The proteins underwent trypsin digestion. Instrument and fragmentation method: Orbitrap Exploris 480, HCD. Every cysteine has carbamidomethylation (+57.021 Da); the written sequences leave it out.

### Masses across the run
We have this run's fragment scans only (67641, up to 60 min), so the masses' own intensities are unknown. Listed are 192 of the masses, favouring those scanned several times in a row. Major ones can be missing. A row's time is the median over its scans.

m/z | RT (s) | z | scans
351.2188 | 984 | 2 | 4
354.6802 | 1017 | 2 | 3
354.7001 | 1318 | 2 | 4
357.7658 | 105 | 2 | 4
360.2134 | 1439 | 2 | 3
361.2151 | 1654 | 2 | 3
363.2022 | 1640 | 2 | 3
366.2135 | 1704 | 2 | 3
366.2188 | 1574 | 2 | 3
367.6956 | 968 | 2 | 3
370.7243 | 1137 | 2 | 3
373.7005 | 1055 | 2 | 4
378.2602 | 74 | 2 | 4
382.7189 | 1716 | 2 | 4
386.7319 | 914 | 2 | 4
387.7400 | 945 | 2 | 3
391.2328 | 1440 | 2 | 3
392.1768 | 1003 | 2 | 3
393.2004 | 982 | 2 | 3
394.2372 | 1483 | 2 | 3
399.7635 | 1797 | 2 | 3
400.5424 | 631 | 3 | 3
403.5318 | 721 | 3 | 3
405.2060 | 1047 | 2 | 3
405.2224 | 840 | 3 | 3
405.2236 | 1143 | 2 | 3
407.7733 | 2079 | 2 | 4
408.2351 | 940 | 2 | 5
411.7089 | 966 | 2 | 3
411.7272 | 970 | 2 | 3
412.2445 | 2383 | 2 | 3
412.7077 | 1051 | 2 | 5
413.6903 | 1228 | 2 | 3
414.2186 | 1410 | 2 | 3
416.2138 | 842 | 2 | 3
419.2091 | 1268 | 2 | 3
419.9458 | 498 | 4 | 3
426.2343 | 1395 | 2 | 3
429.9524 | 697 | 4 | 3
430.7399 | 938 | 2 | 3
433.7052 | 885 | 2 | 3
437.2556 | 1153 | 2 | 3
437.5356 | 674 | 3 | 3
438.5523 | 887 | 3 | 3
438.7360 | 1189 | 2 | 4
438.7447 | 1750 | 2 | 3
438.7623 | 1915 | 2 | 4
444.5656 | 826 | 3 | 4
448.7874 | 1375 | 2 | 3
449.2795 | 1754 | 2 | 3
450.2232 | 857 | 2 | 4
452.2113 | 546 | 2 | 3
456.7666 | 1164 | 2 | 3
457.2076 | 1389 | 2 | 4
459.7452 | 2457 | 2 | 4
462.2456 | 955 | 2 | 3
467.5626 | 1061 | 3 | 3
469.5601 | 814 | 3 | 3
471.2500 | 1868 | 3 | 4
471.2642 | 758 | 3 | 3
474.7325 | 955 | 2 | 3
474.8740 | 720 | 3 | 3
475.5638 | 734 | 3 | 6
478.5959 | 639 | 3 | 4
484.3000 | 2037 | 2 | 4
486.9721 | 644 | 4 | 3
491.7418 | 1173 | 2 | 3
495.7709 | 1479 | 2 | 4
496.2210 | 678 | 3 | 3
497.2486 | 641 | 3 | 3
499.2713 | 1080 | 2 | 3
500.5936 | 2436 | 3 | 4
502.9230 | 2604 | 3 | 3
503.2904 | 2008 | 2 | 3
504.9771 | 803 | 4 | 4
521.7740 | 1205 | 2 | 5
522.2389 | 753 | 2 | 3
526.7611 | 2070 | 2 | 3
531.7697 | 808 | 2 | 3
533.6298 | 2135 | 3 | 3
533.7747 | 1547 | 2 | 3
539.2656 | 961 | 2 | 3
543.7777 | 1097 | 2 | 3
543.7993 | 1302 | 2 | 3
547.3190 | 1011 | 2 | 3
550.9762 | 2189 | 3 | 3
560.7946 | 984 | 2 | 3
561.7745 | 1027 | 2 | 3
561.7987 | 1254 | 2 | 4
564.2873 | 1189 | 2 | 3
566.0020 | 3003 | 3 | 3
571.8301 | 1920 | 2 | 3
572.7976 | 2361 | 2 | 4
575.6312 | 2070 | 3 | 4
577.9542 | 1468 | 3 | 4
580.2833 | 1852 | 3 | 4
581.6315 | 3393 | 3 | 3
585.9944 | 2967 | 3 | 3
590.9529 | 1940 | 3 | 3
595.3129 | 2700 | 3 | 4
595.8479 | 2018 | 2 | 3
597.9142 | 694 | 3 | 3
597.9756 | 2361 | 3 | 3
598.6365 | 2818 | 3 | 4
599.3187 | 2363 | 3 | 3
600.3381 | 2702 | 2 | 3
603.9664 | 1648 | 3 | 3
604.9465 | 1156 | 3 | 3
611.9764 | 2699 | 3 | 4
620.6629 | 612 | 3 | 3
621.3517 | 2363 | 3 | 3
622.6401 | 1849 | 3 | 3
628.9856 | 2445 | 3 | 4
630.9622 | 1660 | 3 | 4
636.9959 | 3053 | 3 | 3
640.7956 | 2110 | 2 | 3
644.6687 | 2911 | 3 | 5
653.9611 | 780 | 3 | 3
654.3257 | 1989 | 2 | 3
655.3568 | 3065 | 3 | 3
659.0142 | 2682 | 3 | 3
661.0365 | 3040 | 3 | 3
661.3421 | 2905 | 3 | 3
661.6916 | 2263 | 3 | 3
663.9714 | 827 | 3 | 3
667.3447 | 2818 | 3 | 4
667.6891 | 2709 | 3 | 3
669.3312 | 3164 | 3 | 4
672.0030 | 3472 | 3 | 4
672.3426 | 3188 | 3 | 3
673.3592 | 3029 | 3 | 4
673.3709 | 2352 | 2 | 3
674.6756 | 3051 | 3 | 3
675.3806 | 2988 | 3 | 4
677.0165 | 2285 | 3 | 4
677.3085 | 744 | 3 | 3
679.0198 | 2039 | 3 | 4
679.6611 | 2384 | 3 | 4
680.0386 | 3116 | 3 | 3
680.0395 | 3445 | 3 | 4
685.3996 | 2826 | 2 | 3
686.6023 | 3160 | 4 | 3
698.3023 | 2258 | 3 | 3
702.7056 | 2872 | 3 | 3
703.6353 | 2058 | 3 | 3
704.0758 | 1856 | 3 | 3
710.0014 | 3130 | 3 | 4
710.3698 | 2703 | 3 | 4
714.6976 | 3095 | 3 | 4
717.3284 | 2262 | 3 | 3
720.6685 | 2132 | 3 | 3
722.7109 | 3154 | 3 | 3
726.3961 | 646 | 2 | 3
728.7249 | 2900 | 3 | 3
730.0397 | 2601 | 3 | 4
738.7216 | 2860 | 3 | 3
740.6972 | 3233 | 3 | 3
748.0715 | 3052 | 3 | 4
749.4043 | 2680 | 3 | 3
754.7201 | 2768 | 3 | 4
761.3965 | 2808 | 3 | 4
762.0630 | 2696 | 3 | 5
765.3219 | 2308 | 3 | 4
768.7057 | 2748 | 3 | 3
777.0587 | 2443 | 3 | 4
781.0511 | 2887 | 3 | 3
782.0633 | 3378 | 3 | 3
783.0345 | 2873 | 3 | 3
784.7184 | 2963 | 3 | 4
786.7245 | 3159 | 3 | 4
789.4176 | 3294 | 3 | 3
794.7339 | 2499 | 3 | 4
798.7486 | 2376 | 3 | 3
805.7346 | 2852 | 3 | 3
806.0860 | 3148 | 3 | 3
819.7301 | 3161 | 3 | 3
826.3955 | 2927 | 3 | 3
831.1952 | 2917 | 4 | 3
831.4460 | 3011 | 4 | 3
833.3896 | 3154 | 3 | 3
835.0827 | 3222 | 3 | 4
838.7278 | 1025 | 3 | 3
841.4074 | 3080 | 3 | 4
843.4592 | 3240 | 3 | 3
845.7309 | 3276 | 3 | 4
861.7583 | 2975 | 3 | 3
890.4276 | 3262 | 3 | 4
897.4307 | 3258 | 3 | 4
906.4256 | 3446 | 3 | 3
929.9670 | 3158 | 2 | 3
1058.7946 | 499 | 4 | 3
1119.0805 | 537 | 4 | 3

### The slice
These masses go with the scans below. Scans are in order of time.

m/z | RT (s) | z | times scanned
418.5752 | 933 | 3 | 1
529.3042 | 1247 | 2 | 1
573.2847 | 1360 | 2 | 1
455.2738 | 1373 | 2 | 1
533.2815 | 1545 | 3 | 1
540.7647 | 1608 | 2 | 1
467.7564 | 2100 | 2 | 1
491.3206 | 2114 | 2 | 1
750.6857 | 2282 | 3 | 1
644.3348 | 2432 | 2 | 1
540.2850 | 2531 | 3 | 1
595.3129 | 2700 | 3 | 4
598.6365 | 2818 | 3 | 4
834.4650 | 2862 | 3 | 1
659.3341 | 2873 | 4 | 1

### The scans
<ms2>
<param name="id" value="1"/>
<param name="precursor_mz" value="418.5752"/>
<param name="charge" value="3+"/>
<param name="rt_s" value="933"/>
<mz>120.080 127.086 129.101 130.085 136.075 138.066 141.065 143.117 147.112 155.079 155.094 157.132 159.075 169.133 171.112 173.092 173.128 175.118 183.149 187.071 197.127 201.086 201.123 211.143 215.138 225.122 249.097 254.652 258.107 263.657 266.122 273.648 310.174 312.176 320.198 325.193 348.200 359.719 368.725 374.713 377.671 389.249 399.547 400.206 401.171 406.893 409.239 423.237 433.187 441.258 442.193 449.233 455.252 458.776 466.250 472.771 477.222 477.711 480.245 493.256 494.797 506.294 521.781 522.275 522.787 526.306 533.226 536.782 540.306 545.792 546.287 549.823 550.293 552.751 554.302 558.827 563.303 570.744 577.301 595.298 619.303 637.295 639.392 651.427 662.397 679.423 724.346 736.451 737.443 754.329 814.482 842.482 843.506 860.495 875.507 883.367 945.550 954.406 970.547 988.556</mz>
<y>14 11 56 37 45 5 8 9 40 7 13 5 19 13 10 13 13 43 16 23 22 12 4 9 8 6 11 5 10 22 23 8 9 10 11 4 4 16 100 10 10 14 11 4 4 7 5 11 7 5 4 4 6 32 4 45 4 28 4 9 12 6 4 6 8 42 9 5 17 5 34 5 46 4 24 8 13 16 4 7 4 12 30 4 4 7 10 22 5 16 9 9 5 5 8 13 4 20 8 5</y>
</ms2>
Peak assignments: y1-H2O = 129.101, y1-NH3 = 130.085, imm. Y = 136.075, y1 = 147.112, b2-NH3 = 249.097, b2 = 266.122, y2 = 310.174, b6^2 = 374.713, y3 = 409.239, b7^2 = 423.237, b8^2 = 472.771, y8^2 = 494.797, y4 = 506.294, b9-NH3^2 = 545.792, b9^2 = 554.302, y9^2 = 558.827, y5 = 662.397, y7 = 875.507
Candidates:
1) HQLNVRPVYK	99%

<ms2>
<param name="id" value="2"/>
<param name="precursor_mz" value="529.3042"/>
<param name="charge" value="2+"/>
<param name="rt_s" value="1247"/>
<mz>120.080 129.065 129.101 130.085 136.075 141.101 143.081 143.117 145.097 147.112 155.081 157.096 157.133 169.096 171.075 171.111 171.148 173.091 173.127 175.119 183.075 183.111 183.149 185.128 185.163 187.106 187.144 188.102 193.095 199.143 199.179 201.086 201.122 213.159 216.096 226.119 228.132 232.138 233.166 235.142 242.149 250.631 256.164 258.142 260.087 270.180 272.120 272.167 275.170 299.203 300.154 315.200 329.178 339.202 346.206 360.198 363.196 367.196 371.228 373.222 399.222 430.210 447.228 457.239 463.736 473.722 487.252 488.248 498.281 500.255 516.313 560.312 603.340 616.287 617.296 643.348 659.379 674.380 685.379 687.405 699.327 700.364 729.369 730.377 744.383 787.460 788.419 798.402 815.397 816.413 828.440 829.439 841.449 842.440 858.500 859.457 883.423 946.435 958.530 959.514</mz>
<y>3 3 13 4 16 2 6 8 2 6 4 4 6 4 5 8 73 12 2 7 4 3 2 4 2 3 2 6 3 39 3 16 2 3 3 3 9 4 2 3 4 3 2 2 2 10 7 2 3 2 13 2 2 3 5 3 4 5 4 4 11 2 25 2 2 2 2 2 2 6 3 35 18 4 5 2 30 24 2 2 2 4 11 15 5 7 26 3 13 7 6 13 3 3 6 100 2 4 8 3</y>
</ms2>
Peak assignments: VA-CO internal = 143.117, VA internal = 171.111, a2 = 171.148, AE-CO internal = 173.091, IS-CO internal = 173.127, y1 = 175.119, AE-H2O internal = 183.075, IS-H2O internal = 183.111, VI-CO internal = 185.163, SQ-CO internal = 188.102, b2 = 199.143, AE internal = 201.086, IS internal = 201.122, VI internal = 213.159, SQ internal = 216.096, y2 = 232.138, b3 = 270.180, VAE internal = 300.154, ISQ internal = 329.178, y3 = 360.198, a4 = 371.228, b4 = 399.222, y4 = 447.228, y5 = 560.312, y6 = 659.379, y7 = 788.419, y8-H2O = 841.449, y8-NH3 = 842.440, y8 = 859.457, y9 = 958.530
Candidates:
1) VVAEVISQGR	99%

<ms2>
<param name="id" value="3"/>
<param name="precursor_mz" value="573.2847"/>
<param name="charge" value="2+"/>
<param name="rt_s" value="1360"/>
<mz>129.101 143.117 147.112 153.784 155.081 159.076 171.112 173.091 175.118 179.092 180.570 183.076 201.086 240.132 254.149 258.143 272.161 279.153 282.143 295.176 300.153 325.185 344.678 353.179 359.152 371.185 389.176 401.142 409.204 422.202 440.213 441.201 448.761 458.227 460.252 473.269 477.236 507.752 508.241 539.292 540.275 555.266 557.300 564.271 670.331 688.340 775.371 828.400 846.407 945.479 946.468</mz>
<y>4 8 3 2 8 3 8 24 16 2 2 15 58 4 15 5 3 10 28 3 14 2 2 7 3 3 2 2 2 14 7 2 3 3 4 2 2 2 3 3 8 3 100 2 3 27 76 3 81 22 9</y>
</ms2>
Peak assignments: AV-CO internal = 143.117, PG internal = 155.081, AS internal = 159.076, AV internal = 171.112, a2 = 173.091, y1 = 175.118, b2-H2O = 183.076, b2 = 201.086, VAS-H2O internal = 240.132, PGV internal = 254.149, VAS internal = 258.143, a3 = 272.161, y5^2 = 279.153, b3-H2O = 282.143, b3 = 300.153, y6^2 = 344.678, b4-H2O = 353.179, b4 = 371.185, b5-H2O = 440.213, b5 = 458.227, y4 = 460.252, y5-H2O = 539.292, y5-NH3 = 540.275, y5 = 557.300, p-H2O^2 = 564.271, y6-H2O = 670.331, y6 = 688.340, y7 = 775.371, y8-H2O = 828.400, y8 = 846.407, y9 = 945.479
Candidates:
1) EAVASMPGVER	99%

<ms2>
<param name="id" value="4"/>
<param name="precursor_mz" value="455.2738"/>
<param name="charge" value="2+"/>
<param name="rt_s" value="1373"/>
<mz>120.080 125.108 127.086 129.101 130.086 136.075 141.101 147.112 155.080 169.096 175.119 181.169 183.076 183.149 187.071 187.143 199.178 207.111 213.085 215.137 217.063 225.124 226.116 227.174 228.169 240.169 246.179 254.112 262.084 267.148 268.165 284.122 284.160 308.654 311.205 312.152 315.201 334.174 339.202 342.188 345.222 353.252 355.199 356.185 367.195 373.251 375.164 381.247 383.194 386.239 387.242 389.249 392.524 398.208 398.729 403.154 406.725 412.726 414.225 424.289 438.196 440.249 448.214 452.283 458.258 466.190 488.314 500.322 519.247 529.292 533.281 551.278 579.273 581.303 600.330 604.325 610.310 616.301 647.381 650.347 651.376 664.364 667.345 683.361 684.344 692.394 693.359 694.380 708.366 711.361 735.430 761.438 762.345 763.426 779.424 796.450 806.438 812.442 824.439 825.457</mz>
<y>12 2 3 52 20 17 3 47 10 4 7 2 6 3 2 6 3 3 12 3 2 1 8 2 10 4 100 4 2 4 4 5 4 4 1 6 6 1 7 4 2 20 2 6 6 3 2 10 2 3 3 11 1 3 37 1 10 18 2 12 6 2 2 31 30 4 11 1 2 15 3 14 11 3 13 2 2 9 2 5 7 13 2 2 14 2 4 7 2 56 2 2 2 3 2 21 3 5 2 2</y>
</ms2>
Peak assignments: T[Dehydrated]A-CO internal = 127.086, y1-H2O = 129.101, y1-NH3 = 130.086, AP-CO internal = 141.101, y1 = 147.112, T[Dehydrated]A internal = 155.080, AP internal = 169.096, a2 = 199.178, PD internal = 213.085, T[Dehydrated]AA internal = 226.116, b2 = 227.174, y2-H2O = 228.169, y2 = 246.179, LT[Dehydrated]A internal = 268.165, APD internal = 284.122, PDV internal = 312.152, LT[Dehydrated]AA internal = 339.202, y7^2 = 342.188, a4 = 353.252, b4 = 381.247, y8^2 = 398.729, a5 = 424.289, y4-H2O = 440.249, b5 = 452.283, y4 = 458.258, y5 = 529.292, y6 = 600.330, b7 = 664.364, y7 = 683.361, a8 = 735.430, b8 = 763.426, y8-NH3 = 779.424, y8 = 796.450
Candidates:
1) LLT[Dehydrated]AAPDVK	90%

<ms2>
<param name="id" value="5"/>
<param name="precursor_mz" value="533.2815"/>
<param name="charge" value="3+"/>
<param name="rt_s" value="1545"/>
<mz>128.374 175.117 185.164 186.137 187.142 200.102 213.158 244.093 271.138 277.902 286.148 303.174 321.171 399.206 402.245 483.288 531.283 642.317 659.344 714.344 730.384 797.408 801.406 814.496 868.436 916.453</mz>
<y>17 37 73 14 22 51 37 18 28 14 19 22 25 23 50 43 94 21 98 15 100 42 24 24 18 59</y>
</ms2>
Peak assignments: y1 = 175.117, a2 = 185.164, AQ internal = 200.102, b2 = 213.158, QD internal = 244.093, AQA internal = 271.138, y2-NH3 = 286.148, y2 = 303.174, y5-H2O^2 = 321.171, y3 = 402.245, b5 = 483.288, y4 = 531.283, y5-NH3 = 642.317, y5 = 659.344, y6 = 730.384, b8 = 797.408, y7 = 801.406, b9 = 868.436, y8 = 916.453
Candidates:
1) IVAQAAQDAAQEVQR	99%

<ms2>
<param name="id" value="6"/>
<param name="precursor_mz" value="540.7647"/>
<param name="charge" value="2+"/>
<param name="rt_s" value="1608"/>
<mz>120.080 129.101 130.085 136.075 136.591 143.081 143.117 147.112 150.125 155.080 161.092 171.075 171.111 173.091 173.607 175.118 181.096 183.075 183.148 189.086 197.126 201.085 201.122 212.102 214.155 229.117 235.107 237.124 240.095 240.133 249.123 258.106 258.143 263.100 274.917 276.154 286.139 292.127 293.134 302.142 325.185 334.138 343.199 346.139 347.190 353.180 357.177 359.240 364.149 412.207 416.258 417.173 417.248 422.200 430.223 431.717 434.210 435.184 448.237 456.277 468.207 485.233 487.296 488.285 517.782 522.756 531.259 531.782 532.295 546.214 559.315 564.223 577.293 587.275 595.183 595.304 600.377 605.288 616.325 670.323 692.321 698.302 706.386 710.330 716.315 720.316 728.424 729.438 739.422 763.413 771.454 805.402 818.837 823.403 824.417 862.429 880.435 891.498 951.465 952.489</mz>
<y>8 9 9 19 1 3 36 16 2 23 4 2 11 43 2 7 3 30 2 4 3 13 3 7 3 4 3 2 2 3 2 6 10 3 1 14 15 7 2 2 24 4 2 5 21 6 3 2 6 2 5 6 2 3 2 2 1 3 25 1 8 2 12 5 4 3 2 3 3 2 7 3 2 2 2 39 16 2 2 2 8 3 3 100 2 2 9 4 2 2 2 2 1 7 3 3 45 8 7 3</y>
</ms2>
Peak assignments: imm. F = 120.080, y1-H2O = 129.101, y1-NH3 = 130.085, GL-CO internal = 143.117, y1 = 147.112, GL internal = 171.111, a2 = 173.091, b2-H2O = 183.075, b2 = 201.085, LD-CO internal = 201.122, LD internal = 229.117, DF-CO internal = 235.107, b3-H2O = 240.095, FT internal = 249.123, b3 = 258.106, y2-H2O = 258.143, DF internal = 263.100, y2 = 276.154, GLD internal = 286.139, DFT-H2O internal = 346.139, y3 = 347.190, b4-H2O = 353.180, AGLD internal = 357.177, DFT internal = 364.149, y7^2 = 412.207, y4-H2O = 430.223, y8-H2O^2 = 431.717, DFTA internal = 435.184, y4 = 448.237, b5-H2O = 468.207, y5-H2O = 577.293, y5 = 595.304, y6-H2O = 692.321, y6 = 710.330, b7-H2O = 716.315, y7-H2O = 805.402, y8-H2O = 862.429, y8 = 880.435, y9 = 951.465
Candidates:
1) EAGLDFTAEK	99%
Likely interfering peptide: STYQLALQR (2+, m/z 540.30): y1 = 175.118, b2 = 189.086, y3 = 416.258, y4 = 487.296, y5 = 600.377, y7 = 891.498

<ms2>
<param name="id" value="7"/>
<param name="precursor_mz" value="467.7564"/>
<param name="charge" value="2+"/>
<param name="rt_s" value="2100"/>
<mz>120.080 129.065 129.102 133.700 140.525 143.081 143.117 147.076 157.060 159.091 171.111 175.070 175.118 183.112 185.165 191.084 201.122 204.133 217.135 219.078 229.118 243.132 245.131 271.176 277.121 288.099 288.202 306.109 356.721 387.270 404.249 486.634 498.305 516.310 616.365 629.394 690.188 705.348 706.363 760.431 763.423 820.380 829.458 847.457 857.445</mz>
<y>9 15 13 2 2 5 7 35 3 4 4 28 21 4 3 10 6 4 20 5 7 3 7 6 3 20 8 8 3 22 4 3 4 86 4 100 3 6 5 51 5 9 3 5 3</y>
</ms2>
Peak assignments: a2 = 147.076, b2-H2O = 157.060, b2 = 175.070, y1 = 175.118, SM-CO internal = 191.084, EV-CO internal = 201.122, ML-CO internal = 217.135, SM internal = 219.078, EV internal = 229.118, LE internal = 243.132, ML internal = 245.131, y2-NH3 = 271.176, b3-H2O = 288.099, y2 = 288.202, b3 = 306.109, y3 = 387.270, y4-H2O = 498.305, y4 = 516.310, y5 = 629.394, y6 = 760.431, y7-H2O = 829.458, y7 = 847.457
Candidates:
1) SSMLEVLR	99%

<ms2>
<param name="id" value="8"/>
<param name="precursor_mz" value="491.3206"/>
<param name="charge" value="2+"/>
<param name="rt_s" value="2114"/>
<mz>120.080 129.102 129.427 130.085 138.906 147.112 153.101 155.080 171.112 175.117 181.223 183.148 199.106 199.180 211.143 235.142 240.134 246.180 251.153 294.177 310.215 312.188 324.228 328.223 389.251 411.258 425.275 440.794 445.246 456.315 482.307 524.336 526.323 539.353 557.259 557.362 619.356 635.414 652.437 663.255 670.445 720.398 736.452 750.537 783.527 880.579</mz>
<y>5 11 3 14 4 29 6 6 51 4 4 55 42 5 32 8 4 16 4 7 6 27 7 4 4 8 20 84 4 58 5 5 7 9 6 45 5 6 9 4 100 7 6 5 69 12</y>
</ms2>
Peak assignments: y1-H2O = 129.102, y1-NH3 = 130.085, y1 = 147.112, a2 = 171.112, PI-CO internal = 183.148, b2 = 199.106, PI internal = 211.143, y2 = 246.180, b3-H2O = 294.177, b3 = 312.188, PIL internal = 324.228, ILT internal = 328.223, TPLV internal = 411.258, b4 = 425.275, y8^2 = 440.794, y4 = 456.315, p-H2O^2 = 482.307, b5 = 526.323, y5-H2O = 539.353, y5 = 557.362, y6-H2O = 652.437, y6 = 670.445, b7 = 736.452, y7 = 783.527, y8 = 880.579
Candidates:
1) TPILTPLVK	99%

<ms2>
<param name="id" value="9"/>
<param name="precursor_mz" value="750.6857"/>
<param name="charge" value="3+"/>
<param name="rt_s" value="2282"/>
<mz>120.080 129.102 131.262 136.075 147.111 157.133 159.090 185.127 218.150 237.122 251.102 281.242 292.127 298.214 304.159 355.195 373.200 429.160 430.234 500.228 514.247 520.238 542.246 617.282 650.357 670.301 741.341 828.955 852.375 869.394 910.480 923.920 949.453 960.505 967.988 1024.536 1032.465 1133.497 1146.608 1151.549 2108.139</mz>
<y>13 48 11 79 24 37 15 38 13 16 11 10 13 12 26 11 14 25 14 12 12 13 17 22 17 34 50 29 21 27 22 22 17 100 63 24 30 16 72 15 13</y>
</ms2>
Peak assignments: y1-H2O = 129.102, imm. Y = 136.075, y1 = 147.111, y2 = 218.150, b5 = 430.234, YQID internal = 520.238, y6 = 670.301, y7 = 741.341, y8-NH3 = 852.375, y8 = 869.394, b9 = 949.453, y9 = 1032.465, y10 = 1133.497
Candidates:
1) AGTSLYQIDPATYQASYDSAK	90%

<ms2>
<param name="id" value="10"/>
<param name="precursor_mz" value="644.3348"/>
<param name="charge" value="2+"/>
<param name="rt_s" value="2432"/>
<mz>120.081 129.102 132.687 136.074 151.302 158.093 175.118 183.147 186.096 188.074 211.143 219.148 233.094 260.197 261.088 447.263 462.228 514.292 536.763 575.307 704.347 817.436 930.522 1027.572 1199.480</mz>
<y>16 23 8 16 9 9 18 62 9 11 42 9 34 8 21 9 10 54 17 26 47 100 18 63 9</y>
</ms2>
Peak assignments: y1-NH3 = 158.093, y1 = 175.118, PI-CO internal = 183.147, PI internal = 211.143, a2 = 233.094, b2 = 261.088, y4 = 462.228, y9^2 = 514.292, y5 = 575.307, y6 = 704.347, y7 = 817.436, y8 = 930.522, y9 = 1027.572
Candidates:
1) MEPILELESAR	99%

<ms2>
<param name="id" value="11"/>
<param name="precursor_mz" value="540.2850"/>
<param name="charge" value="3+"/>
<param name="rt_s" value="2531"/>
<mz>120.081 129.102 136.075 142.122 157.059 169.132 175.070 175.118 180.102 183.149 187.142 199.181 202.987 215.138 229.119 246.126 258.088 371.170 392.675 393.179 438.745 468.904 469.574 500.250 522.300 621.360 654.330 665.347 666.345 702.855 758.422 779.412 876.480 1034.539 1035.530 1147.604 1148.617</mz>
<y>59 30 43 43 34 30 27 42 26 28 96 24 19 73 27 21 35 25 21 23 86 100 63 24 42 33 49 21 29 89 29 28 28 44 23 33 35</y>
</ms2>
Peak assignments: imm. F = 120.081, imm. Y = 136.075, y1 = 175.118, a2 = 187.142, b2 = 215.138, PC internal = 258.088, PCI internal = 371.170, y11^3 = 468.904, y4 = 522.300, y5 = 621.360, y10^2 = 654.330, y11^2 = 702.855, y6 = 758.422, y8 = 1034.539, y9 = 1147.604, y9 iso1 = 1148.617
Candidates:
1) LTPCIFEHVYLAR	99%

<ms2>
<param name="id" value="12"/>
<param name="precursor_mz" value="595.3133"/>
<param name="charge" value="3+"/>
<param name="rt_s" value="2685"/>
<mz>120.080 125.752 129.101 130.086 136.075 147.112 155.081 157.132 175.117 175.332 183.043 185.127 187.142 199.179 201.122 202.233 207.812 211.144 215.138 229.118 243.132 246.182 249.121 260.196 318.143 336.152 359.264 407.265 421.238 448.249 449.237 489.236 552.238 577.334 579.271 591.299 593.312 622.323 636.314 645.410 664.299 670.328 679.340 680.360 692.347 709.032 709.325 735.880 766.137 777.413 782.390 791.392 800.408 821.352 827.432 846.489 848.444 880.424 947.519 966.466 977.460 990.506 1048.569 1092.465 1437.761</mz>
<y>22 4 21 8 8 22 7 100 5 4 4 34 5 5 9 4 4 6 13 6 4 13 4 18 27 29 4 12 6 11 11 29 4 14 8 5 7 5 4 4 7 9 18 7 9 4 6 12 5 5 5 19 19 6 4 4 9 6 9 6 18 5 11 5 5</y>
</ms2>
Peak assignments: y1-H2O = 129.101, y1-NH3 = 130.086, y1 = 147.112, a2 = 157.132, b2 = 185.127, LN[Deamidated]-CO internal = 201.122, IE-CO internal = 215.138, LN[Deamidated] internal = 229.118, IE internal = 243.132, y2 = 246.182, y3 = 359.264, y5 = 577.334, y11^2 = 593.312, y13-H2O^2 = 670.328, y13^2 = 679.340, y14^2 = 735.880, y15-H2O^2 = 791.392, y15^2 = 800.408, y9 = 947.519, y10 = 1048.569
Candidates:
1) AIELN[Deamidated]GHTADIASMLVK	90%

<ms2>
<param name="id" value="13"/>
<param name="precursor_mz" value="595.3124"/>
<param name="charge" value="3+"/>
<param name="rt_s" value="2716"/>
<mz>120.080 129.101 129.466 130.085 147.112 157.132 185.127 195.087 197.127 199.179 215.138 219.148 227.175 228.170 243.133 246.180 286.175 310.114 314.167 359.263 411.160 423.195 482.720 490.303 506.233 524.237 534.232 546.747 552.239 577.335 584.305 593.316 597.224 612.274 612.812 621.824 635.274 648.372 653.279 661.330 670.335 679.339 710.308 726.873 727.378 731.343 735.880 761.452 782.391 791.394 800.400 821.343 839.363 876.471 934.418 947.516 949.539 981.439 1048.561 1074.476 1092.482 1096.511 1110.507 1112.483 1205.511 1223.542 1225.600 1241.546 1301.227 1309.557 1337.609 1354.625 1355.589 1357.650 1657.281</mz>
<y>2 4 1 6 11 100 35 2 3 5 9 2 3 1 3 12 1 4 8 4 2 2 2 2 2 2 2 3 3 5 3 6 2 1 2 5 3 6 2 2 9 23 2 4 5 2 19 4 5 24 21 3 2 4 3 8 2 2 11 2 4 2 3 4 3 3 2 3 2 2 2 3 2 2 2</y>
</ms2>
Same precursor as scan 12. Recurring here: that scan's y3, y5, y9, y10, y11^2, y13^2, y14^2 and y15^2.
Peak assignments: y1-H2O = 129.101, y1-NH3 = 130.085, y1 = 147.112, a2 = 157.132, b2 = 185.127, GH internal = 195.087, IE-CO internal = 215.138, y2-H2O = 228.170, IE internal = 243.133, y2 = 246.180, a3 = 286.175, N[Deamidated]GH internal = 310.114, b3 = 314.167, y3 = 359.263, N[Deamidated]GHT internal = 411.160, LN[Deamidated]GH internal = 423.195, y4 = 490.303, y5 = 577.335, y11-H2O^2 = 584.305, y11^2 = 593.316, y12^2 = 621.824, y6 = 648.372, y13-H2O^2 = 670.335, y13^2 = 679.339, y14-H2O^2 = 726.873, y14-H2O^2 iso1 = 727.378, y14^2 = 735.880, y7 = 761.452, y15-H2O^2 = 791.394, y15^2 = 800.400, y9 = 947.516, y10 = 1048.561
Candidates:
1) AIELN[Deamidated]GHTADIASMLVK	99%

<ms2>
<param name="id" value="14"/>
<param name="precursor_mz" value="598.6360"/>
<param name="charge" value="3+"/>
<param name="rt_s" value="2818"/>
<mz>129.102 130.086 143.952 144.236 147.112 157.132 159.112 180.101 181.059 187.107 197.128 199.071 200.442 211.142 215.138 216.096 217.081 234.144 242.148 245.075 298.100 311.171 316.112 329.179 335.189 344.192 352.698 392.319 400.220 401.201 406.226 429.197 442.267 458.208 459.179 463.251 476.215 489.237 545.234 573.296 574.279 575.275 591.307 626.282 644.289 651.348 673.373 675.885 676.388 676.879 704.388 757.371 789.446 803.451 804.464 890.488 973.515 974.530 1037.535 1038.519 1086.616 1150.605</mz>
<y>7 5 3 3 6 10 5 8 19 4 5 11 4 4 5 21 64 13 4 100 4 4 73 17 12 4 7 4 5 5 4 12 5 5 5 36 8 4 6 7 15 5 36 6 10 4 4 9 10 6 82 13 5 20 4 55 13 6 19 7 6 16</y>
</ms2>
Peak assignments: y1-H2O = 129.102, y1-NH3 = 130.086, y1 = 147.112, SV-CO internal = 159.112, SV internal = 187.107, SQ internal = 216.096, a2 = 217.081, y2 = 234.144, QL internal = 242.148, b2 = 245.075, b3-H2O = 298.100, ISQ-H2O internal = 311.171, b3 = 316.112, ISQ internal = 329.179, y3 = 335.189, y7-NH3^2 = 344.192, y7^2 = 352.698, AISQ internal = 400.220, a4 = 401.201, y4 = 406.226, b4 = 429.197, y5 = 463.251, SQLM[Oxidation] internal = 476.215, y6-H2O = 573.296, y6-NH3 = 574.279, y6 = 591.307, b6-H2O = 626.282, b6 = 644.289, y7 = 704.388, b7 = 757.371, y8 = 803.451, y9 = 890.488, y10 = 1037.535, y11-CH4SO = 1086.616, y11 = 1150.605
Candidates:
1) N[Deamidated]EAISQLM[Oxidation]SVIQGATSK	98%

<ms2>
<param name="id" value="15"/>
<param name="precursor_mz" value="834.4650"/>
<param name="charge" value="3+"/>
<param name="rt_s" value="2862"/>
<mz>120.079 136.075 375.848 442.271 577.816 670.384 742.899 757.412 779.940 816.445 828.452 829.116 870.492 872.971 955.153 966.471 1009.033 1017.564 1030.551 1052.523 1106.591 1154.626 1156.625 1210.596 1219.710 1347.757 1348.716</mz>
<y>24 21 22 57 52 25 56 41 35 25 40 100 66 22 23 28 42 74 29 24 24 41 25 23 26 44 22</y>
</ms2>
Peak assignments: imm. F = 120.079, y4 = 442.271, y10^2 = 577.816, y6 = 670.384, b13^2 = 742.899, y7 = 757.412, b14^2 = 816.445, p-H2O^3 = 828.452, y8 = 870.492, b15^2 = 872.971, y9 = 1017.564, b18^2 = 1030.551, b10 = 1106.591, y10 = 1154.626, b11 = 1219.710, b12 = 1347.757
Candidates:
1) RPLQLNAQGQLQHFLSLDGLPR	90%

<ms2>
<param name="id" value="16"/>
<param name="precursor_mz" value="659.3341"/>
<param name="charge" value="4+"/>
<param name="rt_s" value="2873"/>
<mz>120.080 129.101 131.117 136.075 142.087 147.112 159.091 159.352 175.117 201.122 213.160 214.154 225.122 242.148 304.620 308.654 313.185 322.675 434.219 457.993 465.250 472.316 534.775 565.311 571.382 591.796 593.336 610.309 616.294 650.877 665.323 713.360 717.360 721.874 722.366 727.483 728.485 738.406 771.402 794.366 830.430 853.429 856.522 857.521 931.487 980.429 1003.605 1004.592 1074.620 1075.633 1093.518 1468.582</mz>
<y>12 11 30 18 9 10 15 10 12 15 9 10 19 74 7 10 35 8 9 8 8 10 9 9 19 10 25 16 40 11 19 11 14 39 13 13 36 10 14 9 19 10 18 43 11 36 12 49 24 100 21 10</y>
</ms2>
Peak assignments: imm. F = 120.080, y1 = 175.117, a2 = 201.122, y5^2 = 308.654, b4 = 465.250, y9^2 = 534.775, y10^2 = 591.796, y5 = 616.294, b6 = 665.323, y12-NH3^2 = 713.360, y6 = 717.360, y12^2 = 721.874, y13^2 = 771.402, b7 = 794.366, y7 = 830.430, y8 = 931.487, b9 = 980.429, b10 = 1093.518
Candidates:
1) DLVHAEEADLVIFNHTLTPSQER	99%

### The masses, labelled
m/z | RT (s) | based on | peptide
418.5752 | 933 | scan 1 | HQLNVRPVYK
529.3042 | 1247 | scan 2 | VVAEVISQGR
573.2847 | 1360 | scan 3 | EAVASMPGVER
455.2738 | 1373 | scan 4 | LLT[Dehydrated]AAPDVK
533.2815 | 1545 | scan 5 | IVAQAAQDAAQEVQR
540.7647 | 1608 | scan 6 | EAGLDFTAEK
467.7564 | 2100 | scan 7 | SSMLEVLR
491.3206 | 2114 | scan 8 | TPILTPLVK
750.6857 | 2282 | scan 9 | AGTSLYQIDPATYQASYDSAK
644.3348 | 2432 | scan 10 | MEPILELESAR
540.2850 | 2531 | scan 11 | LTPCIFEHVYLAR
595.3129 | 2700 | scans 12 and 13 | AIELN[Deamidated]GHTADIASMLVK
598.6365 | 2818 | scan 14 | N[Deamidated]EAISQLM[Oxidation]SVIQGATSK
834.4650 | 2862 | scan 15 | RPLQLNAQGQLQHFLSLDGLPR
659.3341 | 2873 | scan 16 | DLVHAEEADLVIFNHTLTPSQER